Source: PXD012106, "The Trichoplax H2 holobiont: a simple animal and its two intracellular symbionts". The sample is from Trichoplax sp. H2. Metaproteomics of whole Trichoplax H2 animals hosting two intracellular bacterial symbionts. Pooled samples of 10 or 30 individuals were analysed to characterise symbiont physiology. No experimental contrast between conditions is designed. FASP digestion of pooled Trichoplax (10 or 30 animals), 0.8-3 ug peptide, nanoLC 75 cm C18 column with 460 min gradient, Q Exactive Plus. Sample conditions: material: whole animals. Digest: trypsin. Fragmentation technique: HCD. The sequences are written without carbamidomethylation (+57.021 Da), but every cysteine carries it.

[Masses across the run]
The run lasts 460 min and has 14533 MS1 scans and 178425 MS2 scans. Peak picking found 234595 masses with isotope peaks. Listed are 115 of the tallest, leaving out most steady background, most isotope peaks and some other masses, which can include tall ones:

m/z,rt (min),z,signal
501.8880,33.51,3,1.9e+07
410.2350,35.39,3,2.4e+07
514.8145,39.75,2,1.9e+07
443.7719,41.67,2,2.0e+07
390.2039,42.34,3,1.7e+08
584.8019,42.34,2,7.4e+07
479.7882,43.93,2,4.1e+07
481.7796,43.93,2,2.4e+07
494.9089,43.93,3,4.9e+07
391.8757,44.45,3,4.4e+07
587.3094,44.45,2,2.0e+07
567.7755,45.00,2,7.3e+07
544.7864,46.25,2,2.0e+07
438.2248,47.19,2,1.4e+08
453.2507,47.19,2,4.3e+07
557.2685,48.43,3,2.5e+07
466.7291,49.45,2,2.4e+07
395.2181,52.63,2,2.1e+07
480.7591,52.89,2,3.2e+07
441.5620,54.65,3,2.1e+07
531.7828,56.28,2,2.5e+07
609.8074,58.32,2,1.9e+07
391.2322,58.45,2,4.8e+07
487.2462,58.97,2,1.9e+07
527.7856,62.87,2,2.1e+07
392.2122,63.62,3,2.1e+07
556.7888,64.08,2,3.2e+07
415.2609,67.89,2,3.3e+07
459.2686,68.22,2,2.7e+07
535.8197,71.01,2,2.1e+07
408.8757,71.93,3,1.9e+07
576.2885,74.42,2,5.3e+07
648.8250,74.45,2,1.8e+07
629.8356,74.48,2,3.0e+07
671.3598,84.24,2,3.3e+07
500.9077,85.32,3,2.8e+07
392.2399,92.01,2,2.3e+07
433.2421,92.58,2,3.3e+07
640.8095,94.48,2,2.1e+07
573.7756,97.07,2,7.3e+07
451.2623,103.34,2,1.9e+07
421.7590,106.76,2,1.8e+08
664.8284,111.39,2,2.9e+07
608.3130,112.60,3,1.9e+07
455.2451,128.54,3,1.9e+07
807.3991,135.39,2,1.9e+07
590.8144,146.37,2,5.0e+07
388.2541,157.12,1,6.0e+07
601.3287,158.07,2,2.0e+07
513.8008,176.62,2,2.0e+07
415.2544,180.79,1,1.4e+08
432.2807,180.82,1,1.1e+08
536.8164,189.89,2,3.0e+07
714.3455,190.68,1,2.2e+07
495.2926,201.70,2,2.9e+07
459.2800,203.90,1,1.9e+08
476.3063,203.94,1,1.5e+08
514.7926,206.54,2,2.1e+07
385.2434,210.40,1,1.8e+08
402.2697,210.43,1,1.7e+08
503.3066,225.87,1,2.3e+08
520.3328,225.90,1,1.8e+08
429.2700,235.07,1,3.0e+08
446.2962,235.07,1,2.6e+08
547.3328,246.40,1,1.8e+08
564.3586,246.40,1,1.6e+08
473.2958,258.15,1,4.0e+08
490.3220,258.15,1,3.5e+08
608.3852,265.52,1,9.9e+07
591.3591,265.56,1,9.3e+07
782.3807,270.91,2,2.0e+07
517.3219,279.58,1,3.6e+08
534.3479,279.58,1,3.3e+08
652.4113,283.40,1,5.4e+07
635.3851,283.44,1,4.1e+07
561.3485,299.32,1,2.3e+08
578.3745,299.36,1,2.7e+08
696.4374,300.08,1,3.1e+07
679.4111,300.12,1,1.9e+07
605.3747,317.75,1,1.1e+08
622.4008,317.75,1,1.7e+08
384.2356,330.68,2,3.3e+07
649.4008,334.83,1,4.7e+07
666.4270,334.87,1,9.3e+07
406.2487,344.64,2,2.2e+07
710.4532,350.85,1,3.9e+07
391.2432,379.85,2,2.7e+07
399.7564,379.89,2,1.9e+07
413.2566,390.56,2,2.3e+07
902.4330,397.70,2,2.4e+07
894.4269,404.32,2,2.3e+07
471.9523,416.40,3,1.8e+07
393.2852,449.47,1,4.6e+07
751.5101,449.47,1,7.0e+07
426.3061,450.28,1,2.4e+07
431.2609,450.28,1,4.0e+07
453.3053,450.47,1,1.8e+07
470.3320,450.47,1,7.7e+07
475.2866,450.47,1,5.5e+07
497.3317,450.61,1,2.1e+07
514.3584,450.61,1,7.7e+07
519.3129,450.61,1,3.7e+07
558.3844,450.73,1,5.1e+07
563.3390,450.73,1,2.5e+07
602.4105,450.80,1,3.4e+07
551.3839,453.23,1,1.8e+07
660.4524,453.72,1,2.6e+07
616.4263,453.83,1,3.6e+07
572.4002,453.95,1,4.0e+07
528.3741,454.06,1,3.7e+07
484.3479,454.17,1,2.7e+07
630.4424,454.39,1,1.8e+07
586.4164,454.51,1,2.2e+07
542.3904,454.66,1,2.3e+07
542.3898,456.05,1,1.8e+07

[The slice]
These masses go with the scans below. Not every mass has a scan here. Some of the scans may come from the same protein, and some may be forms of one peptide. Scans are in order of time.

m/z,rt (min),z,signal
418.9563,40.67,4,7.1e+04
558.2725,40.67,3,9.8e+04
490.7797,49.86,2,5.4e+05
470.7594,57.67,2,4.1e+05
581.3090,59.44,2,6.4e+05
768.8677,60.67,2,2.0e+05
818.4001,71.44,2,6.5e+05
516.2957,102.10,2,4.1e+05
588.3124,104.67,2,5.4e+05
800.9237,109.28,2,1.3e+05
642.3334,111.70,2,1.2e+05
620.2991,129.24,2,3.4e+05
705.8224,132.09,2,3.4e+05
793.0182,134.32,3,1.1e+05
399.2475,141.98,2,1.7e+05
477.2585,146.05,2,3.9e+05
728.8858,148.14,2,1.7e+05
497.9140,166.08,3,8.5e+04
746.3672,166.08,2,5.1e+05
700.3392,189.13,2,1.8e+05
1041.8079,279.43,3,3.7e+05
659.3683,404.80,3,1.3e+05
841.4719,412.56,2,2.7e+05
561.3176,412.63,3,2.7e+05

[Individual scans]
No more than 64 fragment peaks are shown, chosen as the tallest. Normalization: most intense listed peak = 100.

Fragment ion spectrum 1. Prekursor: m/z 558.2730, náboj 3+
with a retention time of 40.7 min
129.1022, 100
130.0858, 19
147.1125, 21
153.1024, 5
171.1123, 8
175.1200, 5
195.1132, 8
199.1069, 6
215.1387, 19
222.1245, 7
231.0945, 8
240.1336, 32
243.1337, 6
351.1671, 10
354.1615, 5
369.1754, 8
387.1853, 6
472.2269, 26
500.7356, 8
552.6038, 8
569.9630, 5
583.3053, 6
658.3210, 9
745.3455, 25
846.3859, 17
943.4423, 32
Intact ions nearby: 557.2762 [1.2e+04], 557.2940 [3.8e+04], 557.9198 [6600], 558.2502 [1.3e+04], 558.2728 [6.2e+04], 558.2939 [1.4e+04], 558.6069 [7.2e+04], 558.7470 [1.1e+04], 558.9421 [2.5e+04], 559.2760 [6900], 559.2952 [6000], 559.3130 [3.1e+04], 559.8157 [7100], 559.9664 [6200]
Matched peaks: 129.10: y1-H2O, 943.44: y9, 240.13: b2-H2O, 472.23: y9 2+, 745.35: y7, 147.11: y1, 130.09: y1-NH3, 215.14: int. EL-CO, 846.39: y8, 658.32: y6, 171.11: int. TP-CO, 552.60: precursor-NH3 3+, 369.18: b3-H2O, 243.13: int. EL, 199.11: int. TP, 387.19: b3
Match: EKELETPTSTHDSAK 0.90

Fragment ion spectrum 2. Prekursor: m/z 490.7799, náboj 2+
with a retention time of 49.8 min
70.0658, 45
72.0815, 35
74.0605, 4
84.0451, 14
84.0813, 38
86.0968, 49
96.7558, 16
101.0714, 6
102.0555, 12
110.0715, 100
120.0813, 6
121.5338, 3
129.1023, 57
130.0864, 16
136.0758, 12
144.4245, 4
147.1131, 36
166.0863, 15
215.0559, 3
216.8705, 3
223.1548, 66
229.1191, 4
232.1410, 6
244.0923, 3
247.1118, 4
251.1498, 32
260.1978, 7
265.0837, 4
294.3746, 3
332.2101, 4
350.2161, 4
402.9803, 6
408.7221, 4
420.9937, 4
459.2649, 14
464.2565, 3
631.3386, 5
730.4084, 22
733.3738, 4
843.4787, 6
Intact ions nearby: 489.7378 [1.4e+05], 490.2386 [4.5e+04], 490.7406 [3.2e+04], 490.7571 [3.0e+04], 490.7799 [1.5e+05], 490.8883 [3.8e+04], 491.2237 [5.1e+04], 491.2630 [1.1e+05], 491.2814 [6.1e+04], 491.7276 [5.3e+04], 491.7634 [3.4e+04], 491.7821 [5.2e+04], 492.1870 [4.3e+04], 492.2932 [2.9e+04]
Matched peaks: 110.07: H immonium, 223.15: a2, 129.10: y1-H2O, 86.10: L/I immonium, 84.08: K-NH3 immonium, 147.11: y1, 72.08: V immonium, 251.15: b2, 730.41: y6, 130.09: y1-NH3, 84.05: E-H2O immonium, 102.06: E immonium, 260.20: y2, 101.07: Q immonium, 843.48: y7, 631.34: y5, 408.72: b7-H2O 2+, 350.22: b3, 332.21: b3-H2O, 464.26: b4, 244.09: int. NE
Match: HIVNEQLK 0.99

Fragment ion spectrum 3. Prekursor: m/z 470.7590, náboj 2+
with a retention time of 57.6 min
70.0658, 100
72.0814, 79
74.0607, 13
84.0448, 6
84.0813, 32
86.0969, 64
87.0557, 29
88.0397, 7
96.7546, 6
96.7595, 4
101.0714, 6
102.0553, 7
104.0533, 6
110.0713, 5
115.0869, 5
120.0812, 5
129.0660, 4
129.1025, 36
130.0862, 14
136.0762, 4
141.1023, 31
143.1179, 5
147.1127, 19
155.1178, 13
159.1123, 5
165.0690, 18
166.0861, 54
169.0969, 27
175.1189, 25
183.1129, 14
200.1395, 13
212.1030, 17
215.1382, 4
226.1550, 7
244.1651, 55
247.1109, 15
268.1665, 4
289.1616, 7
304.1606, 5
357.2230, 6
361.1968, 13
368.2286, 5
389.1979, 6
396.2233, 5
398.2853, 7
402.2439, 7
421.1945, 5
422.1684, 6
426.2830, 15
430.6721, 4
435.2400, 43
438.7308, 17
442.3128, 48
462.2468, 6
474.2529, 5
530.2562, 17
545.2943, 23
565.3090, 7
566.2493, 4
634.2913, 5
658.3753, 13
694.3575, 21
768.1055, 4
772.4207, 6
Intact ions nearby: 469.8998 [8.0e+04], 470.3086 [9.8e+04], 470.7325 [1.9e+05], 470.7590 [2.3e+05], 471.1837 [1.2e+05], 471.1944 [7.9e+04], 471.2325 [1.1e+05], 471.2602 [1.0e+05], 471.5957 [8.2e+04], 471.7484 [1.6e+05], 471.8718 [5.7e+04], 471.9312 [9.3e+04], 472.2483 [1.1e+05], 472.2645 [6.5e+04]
Matched peaks: 70.07: P immonium, 86.10: L/I immonium, 244.17: y2, 435.24: y8 2+, 129.10: y1-H2O, 84.08: K-NH3 immonium, 141.10: a2, 87.06: N immonium, 169.10: b2, 545.29: y5, 147.11: y1, 130.09: y1-NH3, 658.38: y6, 74.06: T immonium, 102.06: E immonium, 226.16: y2-H2O, 772.42: y7, 462.25: precursor-NH3 2+, 84.04: E-H2O immonium, 474.25: y4, 396.22: b4, 368.23: a4
Match: APNIATEPK 0.99

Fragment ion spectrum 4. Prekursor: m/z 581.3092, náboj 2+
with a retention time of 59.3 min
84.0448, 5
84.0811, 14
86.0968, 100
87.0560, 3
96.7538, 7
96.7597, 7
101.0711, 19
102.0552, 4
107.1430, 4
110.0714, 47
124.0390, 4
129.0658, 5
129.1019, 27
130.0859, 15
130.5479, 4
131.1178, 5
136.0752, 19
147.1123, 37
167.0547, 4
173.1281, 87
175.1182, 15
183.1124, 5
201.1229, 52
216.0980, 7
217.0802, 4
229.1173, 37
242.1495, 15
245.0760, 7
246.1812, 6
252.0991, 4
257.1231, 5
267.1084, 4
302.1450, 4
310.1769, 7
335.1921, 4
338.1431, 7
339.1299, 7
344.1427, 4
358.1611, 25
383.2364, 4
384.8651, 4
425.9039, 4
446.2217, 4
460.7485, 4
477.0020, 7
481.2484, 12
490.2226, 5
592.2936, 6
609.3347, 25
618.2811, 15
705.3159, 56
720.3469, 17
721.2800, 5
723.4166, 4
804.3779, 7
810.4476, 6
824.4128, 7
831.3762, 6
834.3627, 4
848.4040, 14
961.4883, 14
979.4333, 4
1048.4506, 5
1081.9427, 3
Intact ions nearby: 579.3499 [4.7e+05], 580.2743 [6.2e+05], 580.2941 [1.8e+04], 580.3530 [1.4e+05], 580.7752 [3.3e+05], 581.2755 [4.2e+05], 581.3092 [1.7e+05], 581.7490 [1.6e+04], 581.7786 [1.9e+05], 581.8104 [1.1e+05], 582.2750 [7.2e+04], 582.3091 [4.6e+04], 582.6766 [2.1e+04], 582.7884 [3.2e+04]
Matched peaks: 86.10: L/I immonium, 173.13: a2, 201.12: b2, 147.11: y1, 129.10: y1-H2O, 101.07: Q immonium, 720.35: y6, 242.15: int. LQ, 130.09: y1-NH3, 848.40: y7, 84.08: K-NH3 immonium, 961.49: y8, 481.25: y8 2+, 592.29: y5, 831.38: y7-NH3, 84.04: E-H2O immonium, 183.11: b2-H2O, 257.12: int. QQ, 446.22: y4-H2O, 102.06: E immonium, 335.19: y3, 217.08: int. ES
Match: SILQQQESTK 0.99
Looks chimeric with: IDEVSGAAEDR (2+), giving 175.12: y1, 229.12: b2, 358.16: b3, 490.22: y4, 618.28: y6, 705.32: y7, 804.38: y8, 1048.45: y10

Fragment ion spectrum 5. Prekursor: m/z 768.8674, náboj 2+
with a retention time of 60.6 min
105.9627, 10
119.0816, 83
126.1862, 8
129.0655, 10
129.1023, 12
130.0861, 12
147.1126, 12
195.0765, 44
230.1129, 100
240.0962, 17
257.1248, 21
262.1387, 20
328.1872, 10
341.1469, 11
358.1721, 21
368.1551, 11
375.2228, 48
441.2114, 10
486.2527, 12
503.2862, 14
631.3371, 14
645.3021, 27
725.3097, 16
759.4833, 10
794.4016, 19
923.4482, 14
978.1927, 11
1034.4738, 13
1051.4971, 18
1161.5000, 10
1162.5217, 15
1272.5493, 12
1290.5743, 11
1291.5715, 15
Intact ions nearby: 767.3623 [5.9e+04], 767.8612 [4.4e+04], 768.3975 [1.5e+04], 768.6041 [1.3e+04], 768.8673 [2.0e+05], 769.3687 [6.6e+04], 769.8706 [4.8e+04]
Matched peaks: 230.11: b2, 375.22: y3, 645.30: y10-H2O 2+, 358.17: b3, 257.12: int. QQ, 262.14: y2, 794.40: y6, 1051.50: y8, 725.31: b6-H2O, 1291.57: y10-NH3 isotope, 1162.52: b9, 631.34: y5, 923.45: y7, 503.29: y4, 147.11: y1, 130.09: y1-NH3, 129.10: y1-H2O, 486.25: y4-NH3, 1290.57: y10-NH3, 341.15: b3-NH3
Match: TQQQQEYQQLDK 0.99

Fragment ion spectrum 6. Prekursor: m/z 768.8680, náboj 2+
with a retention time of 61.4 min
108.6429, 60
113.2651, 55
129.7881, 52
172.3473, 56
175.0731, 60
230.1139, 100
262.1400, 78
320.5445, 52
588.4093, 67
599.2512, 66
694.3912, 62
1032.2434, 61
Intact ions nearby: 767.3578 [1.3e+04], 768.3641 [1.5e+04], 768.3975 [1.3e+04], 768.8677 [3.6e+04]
Matched peaks: 230.11: b2, 262.14: y2
Match: TQQQQEYQQLDK 0.60

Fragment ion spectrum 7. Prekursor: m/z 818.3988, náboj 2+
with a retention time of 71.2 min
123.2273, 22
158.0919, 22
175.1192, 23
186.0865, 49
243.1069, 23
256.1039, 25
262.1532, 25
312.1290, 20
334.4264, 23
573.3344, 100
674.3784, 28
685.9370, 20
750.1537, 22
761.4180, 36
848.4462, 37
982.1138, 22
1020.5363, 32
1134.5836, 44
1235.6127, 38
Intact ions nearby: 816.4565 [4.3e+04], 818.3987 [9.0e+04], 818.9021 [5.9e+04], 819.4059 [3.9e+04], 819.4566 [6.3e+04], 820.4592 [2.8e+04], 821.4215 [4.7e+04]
Matched peaks: 573.33: y5, 186.09: b2, 1134.58: y11, 1235.61: y12, 848.45: y8, 761.42: y7, 1020.54: y10, 674.38: y6, 262.15: y2, 175.12: y1, 243.11: b3, 158.09: a2, 312.13: b4-H2O
Match: NAGSATNTASSTPTLSR 0.99

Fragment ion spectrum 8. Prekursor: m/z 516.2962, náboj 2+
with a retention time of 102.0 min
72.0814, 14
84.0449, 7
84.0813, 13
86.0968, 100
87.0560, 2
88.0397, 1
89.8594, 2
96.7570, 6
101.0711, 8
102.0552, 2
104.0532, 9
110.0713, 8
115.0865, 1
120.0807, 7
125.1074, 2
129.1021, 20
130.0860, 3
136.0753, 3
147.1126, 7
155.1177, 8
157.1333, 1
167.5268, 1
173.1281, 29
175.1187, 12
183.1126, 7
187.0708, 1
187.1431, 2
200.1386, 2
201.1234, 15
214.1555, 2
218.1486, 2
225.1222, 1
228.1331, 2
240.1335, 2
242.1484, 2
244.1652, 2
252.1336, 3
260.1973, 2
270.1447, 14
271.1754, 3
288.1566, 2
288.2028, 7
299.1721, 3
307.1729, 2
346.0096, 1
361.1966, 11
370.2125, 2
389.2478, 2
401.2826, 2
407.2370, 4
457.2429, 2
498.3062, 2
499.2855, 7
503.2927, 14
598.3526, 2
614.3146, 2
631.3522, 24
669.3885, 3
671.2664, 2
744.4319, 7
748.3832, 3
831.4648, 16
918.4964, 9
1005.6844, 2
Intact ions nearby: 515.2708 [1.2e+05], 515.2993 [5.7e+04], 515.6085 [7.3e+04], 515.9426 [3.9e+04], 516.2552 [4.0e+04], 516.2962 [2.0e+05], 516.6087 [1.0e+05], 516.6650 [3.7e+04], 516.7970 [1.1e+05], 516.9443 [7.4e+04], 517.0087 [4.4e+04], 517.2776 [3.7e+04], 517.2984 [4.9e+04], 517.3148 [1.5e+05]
Matched peaks: 86.10: L/I immonium, 173.13: a2, 631.35: y5, 831.46: y7, 201.12: b2, 270.14: b3-H2O, 503.29: y4, 175.12: y1, 918.50: y8, 101.07: Q immonium, 183.11: b2-H2O, 288.20: y2, 84.04: Q-NH3 immonium, 744.43: y6, 407.24: y7-H2O 2+, 271.18: y2-NH3, 389.25: y3, 307.17: y5-H2O 2+, 214.16: int. LQ-CO, 457.24: int. LQNT, 288.16: b3, 242.15: int. LQ, 87.06: N immonium
Match: LSSLQNTLR 0.99

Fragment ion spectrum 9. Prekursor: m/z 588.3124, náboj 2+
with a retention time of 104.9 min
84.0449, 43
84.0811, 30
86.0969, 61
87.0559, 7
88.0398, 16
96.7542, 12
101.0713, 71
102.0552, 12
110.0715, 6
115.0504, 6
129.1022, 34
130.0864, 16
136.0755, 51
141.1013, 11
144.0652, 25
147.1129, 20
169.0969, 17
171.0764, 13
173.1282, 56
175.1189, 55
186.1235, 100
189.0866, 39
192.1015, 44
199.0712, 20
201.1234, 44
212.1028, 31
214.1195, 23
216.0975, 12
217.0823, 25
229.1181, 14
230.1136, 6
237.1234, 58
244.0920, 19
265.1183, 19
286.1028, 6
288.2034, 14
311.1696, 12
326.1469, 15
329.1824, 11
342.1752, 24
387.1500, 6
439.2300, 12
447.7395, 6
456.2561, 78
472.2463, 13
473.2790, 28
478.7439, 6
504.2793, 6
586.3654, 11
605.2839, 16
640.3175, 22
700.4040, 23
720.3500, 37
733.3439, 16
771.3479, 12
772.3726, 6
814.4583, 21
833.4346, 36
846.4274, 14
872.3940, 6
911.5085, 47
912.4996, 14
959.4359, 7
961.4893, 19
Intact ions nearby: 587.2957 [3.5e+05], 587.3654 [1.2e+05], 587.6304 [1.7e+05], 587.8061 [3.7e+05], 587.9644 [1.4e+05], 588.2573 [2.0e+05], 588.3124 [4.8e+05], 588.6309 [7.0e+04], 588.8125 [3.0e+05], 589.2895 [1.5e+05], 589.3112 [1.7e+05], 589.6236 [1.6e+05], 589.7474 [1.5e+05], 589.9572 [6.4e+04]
Matched peaks: 456.26: y8 2+, 101.07: Q immonium, 86.10: L/I immonium, 237.12: a2, 175.12: y1, 136.08: Y immonium, 911.51: y8, 84.04: Q-NH3 immonium, 473.28: y4, 700.40: y6, 814.46: y7, 265.12: b2, 326.15: int. PNN, 439.23: int. PNNL, 586.37: y5, 87.06: N immonium, 447.74: y8-NH3 2+
Match: YTPNNLGIQR 0.99
Looks chimeric with: NVQLSESEIR (2+), giving 214.12: b2, 288.20: y2, 342.18: b3, 504.28: y4, 720.35: y6, 833.43: y7, 961.49: y8

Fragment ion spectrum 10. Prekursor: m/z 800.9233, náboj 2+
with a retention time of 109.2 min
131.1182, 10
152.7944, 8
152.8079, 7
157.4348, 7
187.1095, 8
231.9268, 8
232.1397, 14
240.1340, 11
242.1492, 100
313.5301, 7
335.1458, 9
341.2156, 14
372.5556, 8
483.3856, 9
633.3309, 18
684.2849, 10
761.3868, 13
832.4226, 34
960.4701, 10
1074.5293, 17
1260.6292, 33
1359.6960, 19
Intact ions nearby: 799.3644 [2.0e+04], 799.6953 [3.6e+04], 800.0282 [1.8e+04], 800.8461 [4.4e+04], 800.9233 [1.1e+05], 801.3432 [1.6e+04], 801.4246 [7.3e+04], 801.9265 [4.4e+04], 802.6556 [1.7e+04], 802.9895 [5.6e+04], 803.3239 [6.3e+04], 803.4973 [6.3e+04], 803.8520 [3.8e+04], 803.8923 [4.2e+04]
Matched peaks: 242.15: b2, 832.42: y8, 1260.63: y12, 1359.70: y13, 633.33: y6, 1074.53: y10, 341.22: b3, 232.14: y2, 761.39: y7, 960.47: y9
Match: IQVSVNQAQSNTVGR 0.99

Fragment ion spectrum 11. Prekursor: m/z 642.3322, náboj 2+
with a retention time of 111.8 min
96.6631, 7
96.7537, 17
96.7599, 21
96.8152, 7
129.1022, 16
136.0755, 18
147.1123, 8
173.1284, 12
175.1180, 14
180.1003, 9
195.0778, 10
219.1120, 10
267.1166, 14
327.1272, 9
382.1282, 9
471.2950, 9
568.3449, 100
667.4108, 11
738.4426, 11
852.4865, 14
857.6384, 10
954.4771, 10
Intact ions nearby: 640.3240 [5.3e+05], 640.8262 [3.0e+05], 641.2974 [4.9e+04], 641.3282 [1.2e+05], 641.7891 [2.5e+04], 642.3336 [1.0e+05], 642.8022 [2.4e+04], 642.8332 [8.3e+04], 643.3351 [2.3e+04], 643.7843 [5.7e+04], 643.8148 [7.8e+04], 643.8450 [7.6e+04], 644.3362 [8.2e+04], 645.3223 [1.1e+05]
Matched peaks: no ion series assigned
Match: unassigned

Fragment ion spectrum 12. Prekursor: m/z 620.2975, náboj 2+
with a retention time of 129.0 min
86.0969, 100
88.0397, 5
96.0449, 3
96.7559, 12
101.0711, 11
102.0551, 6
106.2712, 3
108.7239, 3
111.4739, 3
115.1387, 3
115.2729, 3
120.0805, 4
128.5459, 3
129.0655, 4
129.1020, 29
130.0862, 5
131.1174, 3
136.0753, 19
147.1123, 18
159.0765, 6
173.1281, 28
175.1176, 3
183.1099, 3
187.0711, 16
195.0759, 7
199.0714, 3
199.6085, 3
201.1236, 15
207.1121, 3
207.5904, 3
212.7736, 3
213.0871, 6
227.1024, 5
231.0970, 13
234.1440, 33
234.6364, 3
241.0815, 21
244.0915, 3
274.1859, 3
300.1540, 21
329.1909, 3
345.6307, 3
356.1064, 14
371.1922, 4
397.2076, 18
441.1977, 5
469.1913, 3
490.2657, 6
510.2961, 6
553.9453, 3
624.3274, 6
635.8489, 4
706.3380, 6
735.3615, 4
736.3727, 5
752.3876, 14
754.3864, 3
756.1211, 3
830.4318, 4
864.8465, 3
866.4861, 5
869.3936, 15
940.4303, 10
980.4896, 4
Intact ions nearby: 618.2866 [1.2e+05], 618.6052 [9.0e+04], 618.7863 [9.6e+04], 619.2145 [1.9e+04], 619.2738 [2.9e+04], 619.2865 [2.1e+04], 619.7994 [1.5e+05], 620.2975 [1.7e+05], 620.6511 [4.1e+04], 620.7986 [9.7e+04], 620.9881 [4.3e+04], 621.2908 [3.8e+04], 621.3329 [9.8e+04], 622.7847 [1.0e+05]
Matched peaks: 86.10: L/I immonium, 300.15: b3, 136.08: Y immonium, 187.07: b2, 869.39: y7, 940.43: y8, 102.06: E immonium, 706.34: y6, 159.08: a2, 490.27: y4, 88.04: a1, 371.19: b4, 274.19: y2, 175.12: y1
Match: DALAYTDSEVR 0.90; or EEDLQNLYSK as its M+1 isotope 0.05
Another sequence also explains some of the peaks.

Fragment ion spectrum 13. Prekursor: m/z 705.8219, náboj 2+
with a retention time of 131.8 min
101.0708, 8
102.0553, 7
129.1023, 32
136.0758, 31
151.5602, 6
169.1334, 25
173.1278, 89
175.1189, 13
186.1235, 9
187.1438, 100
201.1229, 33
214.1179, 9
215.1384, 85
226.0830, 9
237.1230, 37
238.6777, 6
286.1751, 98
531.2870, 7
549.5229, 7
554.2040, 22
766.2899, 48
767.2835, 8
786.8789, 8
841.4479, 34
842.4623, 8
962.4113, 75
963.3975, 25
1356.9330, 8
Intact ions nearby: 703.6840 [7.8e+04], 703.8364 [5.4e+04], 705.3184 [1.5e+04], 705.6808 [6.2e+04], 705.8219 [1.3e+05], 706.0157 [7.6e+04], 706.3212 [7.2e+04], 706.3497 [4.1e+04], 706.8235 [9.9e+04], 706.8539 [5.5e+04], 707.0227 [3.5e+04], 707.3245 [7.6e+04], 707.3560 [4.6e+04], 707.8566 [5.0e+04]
Matched peaks: 187.14: a2, 286.18: b3, 215.14: b2, 962.41: y8, 766.29: y6, 129.10: y1-H2O, 136.08: Y immonium, 554.20: y4
Match: TIAYPVPDSCCK 0.90

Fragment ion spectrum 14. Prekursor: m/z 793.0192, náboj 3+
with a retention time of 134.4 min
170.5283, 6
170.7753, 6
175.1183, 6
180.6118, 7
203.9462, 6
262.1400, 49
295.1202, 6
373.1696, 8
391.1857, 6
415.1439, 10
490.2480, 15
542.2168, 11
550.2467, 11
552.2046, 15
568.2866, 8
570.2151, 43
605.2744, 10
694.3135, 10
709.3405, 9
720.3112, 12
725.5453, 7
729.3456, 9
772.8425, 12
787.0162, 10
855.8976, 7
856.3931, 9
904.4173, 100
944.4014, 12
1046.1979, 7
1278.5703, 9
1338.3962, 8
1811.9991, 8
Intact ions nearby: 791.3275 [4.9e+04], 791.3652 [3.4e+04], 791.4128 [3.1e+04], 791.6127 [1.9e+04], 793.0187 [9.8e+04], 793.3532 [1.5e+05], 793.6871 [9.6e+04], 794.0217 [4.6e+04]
Matched peaks: 904.42: y16 2+, 262.14: y2, 570.22: b5, 490.25: y4, 552.20: b5-H2O, 772.84: b14 2+, 944.40: b17 2+, 720.31: y6, 550.25: y9 2+, 542.22: a5, 415.14: b4-H2O, 787.02: precursor-H2O 3+, 605.27: y5, 1278.57: b12, 856.39: y15 2+ isotope, 373.17: y3-H2O, 855.90: y15 2+, 391.19: y3
Match: [+42.0106]-SDTSHPPLQESGHEIDDVEDK 0.90

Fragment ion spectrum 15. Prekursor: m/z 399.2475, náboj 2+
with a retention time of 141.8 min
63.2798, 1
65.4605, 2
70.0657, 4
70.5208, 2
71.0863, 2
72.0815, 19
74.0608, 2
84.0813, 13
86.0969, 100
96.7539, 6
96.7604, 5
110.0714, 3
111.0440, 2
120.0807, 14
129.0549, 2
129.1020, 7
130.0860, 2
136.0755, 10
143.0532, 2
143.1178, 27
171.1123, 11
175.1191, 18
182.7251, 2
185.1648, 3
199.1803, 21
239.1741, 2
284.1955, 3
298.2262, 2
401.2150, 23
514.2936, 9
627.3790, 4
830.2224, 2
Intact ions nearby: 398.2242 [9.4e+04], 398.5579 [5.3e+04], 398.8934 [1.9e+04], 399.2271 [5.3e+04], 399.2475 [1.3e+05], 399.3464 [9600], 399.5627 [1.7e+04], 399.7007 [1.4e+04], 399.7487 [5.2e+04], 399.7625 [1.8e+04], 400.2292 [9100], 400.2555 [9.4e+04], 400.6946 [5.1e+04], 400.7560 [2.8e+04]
Matched peaks: 86.10: L/I immonium, 143.12: a2, 401.22: y3, 175.12: y1, 171.11: b2, 514.29: y4, 70.07: P immonium, 627.38: y5, 284.20: b3
Match: GLLLPER 0.90

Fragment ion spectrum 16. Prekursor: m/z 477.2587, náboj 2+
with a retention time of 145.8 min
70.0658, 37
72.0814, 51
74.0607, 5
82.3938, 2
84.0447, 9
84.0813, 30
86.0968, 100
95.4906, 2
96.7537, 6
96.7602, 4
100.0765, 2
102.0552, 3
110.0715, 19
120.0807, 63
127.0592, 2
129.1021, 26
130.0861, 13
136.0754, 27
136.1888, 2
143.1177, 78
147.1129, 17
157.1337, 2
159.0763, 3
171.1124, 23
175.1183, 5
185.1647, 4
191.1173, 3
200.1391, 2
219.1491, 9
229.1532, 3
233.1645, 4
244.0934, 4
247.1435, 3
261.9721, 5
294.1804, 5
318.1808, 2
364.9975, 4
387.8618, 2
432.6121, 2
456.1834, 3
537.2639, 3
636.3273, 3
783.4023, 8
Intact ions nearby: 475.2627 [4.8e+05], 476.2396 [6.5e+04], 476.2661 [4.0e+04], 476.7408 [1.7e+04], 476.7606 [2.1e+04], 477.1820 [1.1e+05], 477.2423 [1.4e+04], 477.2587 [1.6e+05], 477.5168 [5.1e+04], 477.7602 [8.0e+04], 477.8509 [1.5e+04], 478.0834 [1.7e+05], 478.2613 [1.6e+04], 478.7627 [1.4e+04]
Matched peaks: 143.12: a2, 120.08: F immonium, 72.08: V immonium, 84.08: K-NH3 immonium, 129.10: y1-H2O, 171.11: b2, 147.11: y1, 130.09: y1-NH3, 219.15: int. VF-CO, 84.04: E-H2O immonium, 783.40: y6, 294.18: y2, 244.09: int. NE, 537.26: y4, 102.06: E immonium, 247.14: int. VF, 636.33: y5, 318.18: b3
Match: AVFVNEFK 0.99

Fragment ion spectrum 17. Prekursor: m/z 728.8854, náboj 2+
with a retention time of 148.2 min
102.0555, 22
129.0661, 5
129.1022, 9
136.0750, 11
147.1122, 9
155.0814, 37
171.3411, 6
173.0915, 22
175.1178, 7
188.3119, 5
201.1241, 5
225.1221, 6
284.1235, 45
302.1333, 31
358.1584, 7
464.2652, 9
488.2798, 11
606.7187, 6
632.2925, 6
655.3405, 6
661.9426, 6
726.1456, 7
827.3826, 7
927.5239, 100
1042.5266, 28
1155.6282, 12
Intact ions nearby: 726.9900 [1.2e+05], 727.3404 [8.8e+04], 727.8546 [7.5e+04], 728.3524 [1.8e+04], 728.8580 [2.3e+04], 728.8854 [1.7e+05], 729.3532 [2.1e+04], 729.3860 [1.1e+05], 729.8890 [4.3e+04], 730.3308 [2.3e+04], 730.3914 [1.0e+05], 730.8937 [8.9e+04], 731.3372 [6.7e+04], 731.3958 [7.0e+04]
Matched peaks: 927.52: y9, 284.12: b3-H2O, 155.08: b2-H2O, 302.13: b3, 173.09: b2, 102.06: E immonium, 1155.63: y11, 488.28: y5, 129.10: y1-H2O, 147.11: y1, 464.27: y9 2+, 358.16: int. ELD, 129.07: int. GA
Match: ATELDPTLQGAVNK 0.90

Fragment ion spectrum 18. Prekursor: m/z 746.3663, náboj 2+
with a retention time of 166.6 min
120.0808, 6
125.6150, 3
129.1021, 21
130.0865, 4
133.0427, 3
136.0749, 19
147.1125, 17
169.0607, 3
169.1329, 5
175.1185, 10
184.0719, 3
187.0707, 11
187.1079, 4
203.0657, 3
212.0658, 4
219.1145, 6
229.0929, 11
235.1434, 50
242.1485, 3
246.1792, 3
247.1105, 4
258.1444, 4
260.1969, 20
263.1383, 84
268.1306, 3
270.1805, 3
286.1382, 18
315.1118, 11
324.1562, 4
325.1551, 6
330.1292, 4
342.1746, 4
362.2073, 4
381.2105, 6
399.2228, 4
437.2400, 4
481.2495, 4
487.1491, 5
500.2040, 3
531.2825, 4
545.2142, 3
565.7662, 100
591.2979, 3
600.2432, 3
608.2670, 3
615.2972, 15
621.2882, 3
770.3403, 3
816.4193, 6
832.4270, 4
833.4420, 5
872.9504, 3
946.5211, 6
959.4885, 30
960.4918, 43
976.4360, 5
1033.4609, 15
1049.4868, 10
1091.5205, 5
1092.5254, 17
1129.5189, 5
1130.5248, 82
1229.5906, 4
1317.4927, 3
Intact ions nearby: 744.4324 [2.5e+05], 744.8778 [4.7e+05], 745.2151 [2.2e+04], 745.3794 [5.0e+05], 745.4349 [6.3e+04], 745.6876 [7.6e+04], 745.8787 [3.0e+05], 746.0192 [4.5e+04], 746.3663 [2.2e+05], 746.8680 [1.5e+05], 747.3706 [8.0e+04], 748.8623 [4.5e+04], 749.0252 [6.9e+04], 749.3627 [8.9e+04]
Matched peaks: 565.77: y10 2+, 263.14: b2, 1130.52: y10, 235.14: a2, 136.07: Y immonium, 286.14: int. GLD, 1033.46: y9, 615.30: y11 2+, 315.11: int. PGC, 175.12: y1, 816.42: y7, 976.44: y8, 362.21: b3, 1229.59: y11, 531.28: y4, 133.04: C(cam) immonium, 600.24: int. PGCGLD
Match: VYVPGCGLDEVQR 0.99

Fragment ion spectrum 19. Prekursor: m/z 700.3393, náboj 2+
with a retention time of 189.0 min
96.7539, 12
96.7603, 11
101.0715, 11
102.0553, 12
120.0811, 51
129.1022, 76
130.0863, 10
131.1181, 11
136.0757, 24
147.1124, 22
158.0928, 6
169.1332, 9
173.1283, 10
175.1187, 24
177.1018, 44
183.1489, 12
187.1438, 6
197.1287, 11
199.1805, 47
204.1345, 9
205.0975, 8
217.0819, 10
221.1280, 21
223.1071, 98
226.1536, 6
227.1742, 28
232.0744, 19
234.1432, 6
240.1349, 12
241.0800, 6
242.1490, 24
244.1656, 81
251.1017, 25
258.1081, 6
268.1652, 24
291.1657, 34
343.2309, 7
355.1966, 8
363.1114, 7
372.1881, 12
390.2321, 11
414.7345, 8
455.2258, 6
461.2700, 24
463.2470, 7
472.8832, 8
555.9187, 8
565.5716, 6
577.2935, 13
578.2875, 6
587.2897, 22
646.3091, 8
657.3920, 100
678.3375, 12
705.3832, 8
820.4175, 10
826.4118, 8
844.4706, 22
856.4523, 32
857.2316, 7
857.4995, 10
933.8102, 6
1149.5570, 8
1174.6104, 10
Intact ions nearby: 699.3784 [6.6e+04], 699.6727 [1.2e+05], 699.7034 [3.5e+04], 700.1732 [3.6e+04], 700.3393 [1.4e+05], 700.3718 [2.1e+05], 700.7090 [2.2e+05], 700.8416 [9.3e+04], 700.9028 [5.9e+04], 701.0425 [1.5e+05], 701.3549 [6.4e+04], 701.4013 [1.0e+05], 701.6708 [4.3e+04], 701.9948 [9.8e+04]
Matched peaks: 223.11: a2, 244.17: y2, 129.10: y1-H2O, 120.08: F immonium, 251.10: b2, 136.08: Y immonium, 147.11: y1, 101.07: Q immonium, 130.09: y1-NH3, 820.42: y7, 1149.56: y10, 705.38: y6, 343.23: y3, 226.15: y2-H2O
Match: SYDTLDSQFVPK 0.99
Looks chimeric with: GFEKPSPIQEESIPVAVSGK (3+), giving 204.13: y2, 205.10: b2, 291.17: y3, 390.23: y4, 461.27: y5, 657.39: y7, 856.45: b8

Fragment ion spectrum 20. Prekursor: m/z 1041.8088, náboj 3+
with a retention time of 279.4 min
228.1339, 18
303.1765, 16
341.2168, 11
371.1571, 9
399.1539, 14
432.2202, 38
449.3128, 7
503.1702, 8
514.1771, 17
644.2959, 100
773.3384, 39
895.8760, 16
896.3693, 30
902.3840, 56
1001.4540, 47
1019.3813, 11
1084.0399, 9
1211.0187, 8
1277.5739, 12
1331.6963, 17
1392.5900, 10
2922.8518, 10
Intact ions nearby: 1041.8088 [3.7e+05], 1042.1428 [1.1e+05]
Matched peaks: no ion series assigned
Match: unassigned
Several fragments fit a peptide of similar m/z: LNLADKYVGVEEPDGEDFEVEEPDEGAR (3+), giving 228.13: b2, 303.18: y3, 341.22: b3, 432.22: y4, 644.30: y6, 773.34: y7, 902.38: y8, 1001.45: y9, 1392.59: y12

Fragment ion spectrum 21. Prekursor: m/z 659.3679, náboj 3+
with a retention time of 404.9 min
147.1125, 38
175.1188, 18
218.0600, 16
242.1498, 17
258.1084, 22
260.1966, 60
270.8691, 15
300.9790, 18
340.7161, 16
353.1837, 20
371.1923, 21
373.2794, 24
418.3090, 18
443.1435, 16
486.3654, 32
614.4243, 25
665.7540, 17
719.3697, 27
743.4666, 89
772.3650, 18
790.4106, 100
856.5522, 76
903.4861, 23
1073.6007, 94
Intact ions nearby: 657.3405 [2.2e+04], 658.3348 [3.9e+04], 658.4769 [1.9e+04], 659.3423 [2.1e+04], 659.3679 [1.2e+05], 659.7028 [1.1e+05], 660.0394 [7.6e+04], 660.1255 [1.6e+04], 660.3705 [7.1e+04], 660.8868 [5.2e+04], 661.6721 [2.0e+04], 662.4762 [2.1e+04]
Matched peaks: 790.41: b8, 1073.60: y9, 743.47: y6, 856.55: y7, 260.20: y2, 147.11: y1, 486.37: y4, 719.37: b7, 614.42: y5, 373.28: y3, 903.49: b9, 258.11: b3, 371.19: int. IEQ, 353.18: int. IEQ-H2O, 242.15: int. QL, 218.06: int. GC
Match: AADKYAVALGCIEQLLLK 0.99

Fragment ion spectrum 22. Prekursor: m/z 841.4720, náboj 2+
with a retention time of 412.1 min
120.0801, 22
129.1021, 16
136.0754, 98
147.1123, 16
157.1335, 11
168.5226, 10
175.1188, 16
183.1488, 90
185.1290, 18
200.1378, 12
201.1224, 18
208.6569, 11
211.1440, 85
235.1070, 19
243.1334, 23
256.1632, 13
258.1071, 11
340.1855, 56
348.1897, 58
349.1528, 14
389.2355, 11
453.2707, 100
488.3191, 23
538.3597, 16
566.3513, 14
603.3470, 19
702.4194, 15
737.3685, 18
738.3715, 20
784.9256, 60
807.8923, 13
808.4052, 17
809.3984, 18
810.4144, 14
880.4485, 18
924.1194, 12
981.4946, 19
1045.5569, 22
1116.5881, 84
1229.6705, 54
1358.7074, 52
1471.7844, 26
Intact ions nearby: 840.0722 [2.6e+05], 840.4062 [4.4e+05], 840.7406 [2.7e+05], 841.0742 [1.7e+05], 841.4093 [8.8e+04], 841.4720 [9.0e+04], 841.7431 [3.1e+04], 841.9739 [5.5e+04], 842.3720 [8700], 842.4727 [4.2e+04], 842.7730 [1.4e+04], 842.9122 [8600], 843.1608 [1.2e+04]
Matched peaks: 453.27: b4, 183.15: a2, 211.14: b2, 1116.59: y10, 784.93: y14 2+, 340.19: int. PLE, 1229.67: y11, 1358.71: y12, 1471.78: y13, 488.32: y4, 243.13: int. LE, 1045.56: y9, 603.35: y5, 201.12: int. SI, 185.13: int. LA, 538.36: a5, 175.12: y1, 702.42: y6, 566.35: b5, 157.13: int. LA-CO
Match: LPLELADEVVDSILR 0.99

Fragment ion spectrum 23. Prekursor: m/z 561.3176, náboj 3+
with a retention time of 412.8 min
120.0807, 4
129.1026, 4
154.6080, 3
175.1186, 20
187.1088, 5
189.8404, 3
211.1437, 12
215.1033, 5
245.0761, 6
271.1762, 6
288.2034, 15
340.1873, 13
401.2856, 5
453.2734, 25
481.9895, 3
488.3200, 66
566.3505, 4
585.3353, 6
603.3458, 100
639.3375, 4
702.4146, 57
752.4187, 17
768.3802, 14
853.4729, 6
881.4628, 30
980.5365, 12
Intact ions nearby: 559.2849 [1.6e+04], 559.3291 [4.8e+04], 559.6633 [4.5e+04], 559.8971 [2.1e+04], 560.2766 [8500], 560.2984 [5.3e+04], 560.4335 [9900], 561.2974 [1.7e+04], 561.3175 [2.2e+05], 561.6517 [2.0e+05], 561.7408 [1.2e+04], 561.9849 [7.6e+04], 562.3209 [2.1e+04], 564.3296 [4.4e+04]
The same neutral mass as scan 22, at another charge. Recurring here: scan 22's b2, b4, b5, y1, y4, y5 and y6.
Matched peaks: 603.35: y5, 488.32: y4, 702.41: y6, 881.46: b8, 453.27: b4, 175.12: y1, 752.42: b7, 288.20: y2, 340.19: int. PLE, 980.54: b9, 211.14: b2, 245.08: int. DE, 271.18: y2-NH3, 585.34: y5-H2O, 215.10: int. VD, 187.11: int. VD-CO, 401.29: y3, 639.34: int. PLELAD, 566.35: b5
Match: LPLELADEVVDSILR 0.98

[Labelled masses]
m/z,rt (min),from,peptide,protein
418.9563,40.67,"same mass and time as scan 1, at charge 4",EKELETPTSTHDSAK,Enhancer of mRNA-decapping protein 4 WD40 repeat region domain-containing protein (B3S6T8)
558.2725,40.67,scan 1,EKELETPTSTHDSAK,Enhancer of mRNA-decapping protein 4 WD40 repeat region domain-containing protein (B3S6T8)
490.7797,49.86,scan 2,HIVNEQLK,Enhancer of mRNA-decapping protein 4 WD40 repeat region domain-containing protein (B3S6T8)
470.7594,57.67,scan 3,APNIATEPK,Enhancer of mRNA-decapping protein 4 WD40 repeat region domain-containing protein (B3S6T8)
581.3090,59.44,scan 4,SILQQQESTK,Enhancer of mRNA-decapping protein 4 WD40 repeat region domain-containing protein (B3S6T8)
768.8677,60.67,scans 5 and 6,TQQQQEYQQLDK,Enhancer of mRNA-decapping protein 4 WD40 repeat region domain-containing protein (B3S6T8)
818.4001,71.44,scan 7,NAGSATNTASSTPTLSR,Enhancer of mRNA-decapping protein 4 WD40 repeat region domain-containing protein (B3S6T8)
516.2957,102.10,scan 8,LSSLQNTLR,Enhancer of mRNA-decapping protein 4 WD40 repeat region domain-containing protein (B3S6T8)
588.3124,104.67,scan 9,YTPNNLGIQR,Tetraspanin (B3RLW5)
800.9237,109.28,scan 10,IQVSVNQAQSNTVGR,Enhancer of mRNA-decapping protein 4 WD40 repeat region domain-containing protein (B3S6T8)
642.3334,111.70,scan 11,unknown,-
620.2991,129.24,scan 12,DALAYTDSEVR,Tubulin-specific chaperone D (B3RN09)
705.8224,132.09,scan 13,TIAYPVPDSCCK,Tetraspanin (B3RLW5)
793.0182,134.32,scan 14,[+42.0106]-SDTSHPPLQESGHEIDDVEDK,Enhancer of mRNA-decapping protein 4 WD40 repeat region domain-containing protein (B3S6T8)
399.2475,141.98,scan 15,GLLLPER,Tubulin-specific chaperone D (B3RN09)
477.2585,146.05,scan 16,AVFVNEFK,Enhancer of mRNA-decapping protein 4 WD40 repeat region domain-containing protein (B3S6T8)
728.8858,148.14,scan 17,ATELDPTLQGAVNK,AIP/AIPL N-terminal FKBP-type PPIase domain-containing protein (B3S4E0)
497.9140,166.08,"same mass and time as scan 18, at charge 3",VYVPGCGLDEVQR,Tetraspanin (B3RLW5)
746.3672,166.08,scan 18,VYVPGCGLDEVQR,Tetraspanin (B3RLW5)
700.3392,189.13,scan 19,SYDTLDSQFVPK,Enhancer of mRNA-decapping protein 4 WD40 repeat region domain-containing protein (B3S6T8)
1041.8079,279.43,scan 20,unknown,-
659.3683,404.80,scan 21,AADKYAVALGCIEQLLLK,AIP/AIPL N-terminal FKBP-type PPIase domain-containing protein (B3S4E0)
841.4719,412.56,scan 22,LPLELADEVVDSILR,Tubulin-specific chaperone D (B3RN09)
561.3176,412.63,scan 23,LPLELADEVVDSILR,Tubulin-specific chaperone D (B3RN09)

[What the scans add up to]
- Scans 1, 2, 3, 4, 5, 7, 8, 10, 14, 16 and 19: 11 peptides of Enhancer of mRNA-decapping protein 4 WD40 repeat region domain-containing protein (TRIADDRAFT_59925, B3S6T8, Trichoplax adhaerens). These scans cover residues 2-22, 490-510, 525-539, 735-743, 755-781, 898-915 and 965-989 of its 1021 residues. Scan 6 may belong here too.
- Scans 9, 13 and 18: 3 peptides of Tetraspanin (TRIADDRAFT_63517, B3RLW5, Trichoplax adhaerens). These scans cover residues 125-134 and 164-188 of its 246 residues.
- Scans 12, 15, 22 and 23: 3 peptides of Tubulin-specific chaperone D (TRIADDRAFT_21306, B3RN09, Trichoplax adhaerens). These scans cover residues 332-346, 371-377 and 650-660 of its 938 residues.
- Scans 17 and 21: 2 peptides of AIP/AIPL N-terminal FKBP-type PPIase domain-containing protein (TRIADDRAFT_59051, B3S4E0, Trichoplax adhaerens). These scans cover residues 191-208 and 284-297 of its 324 residues.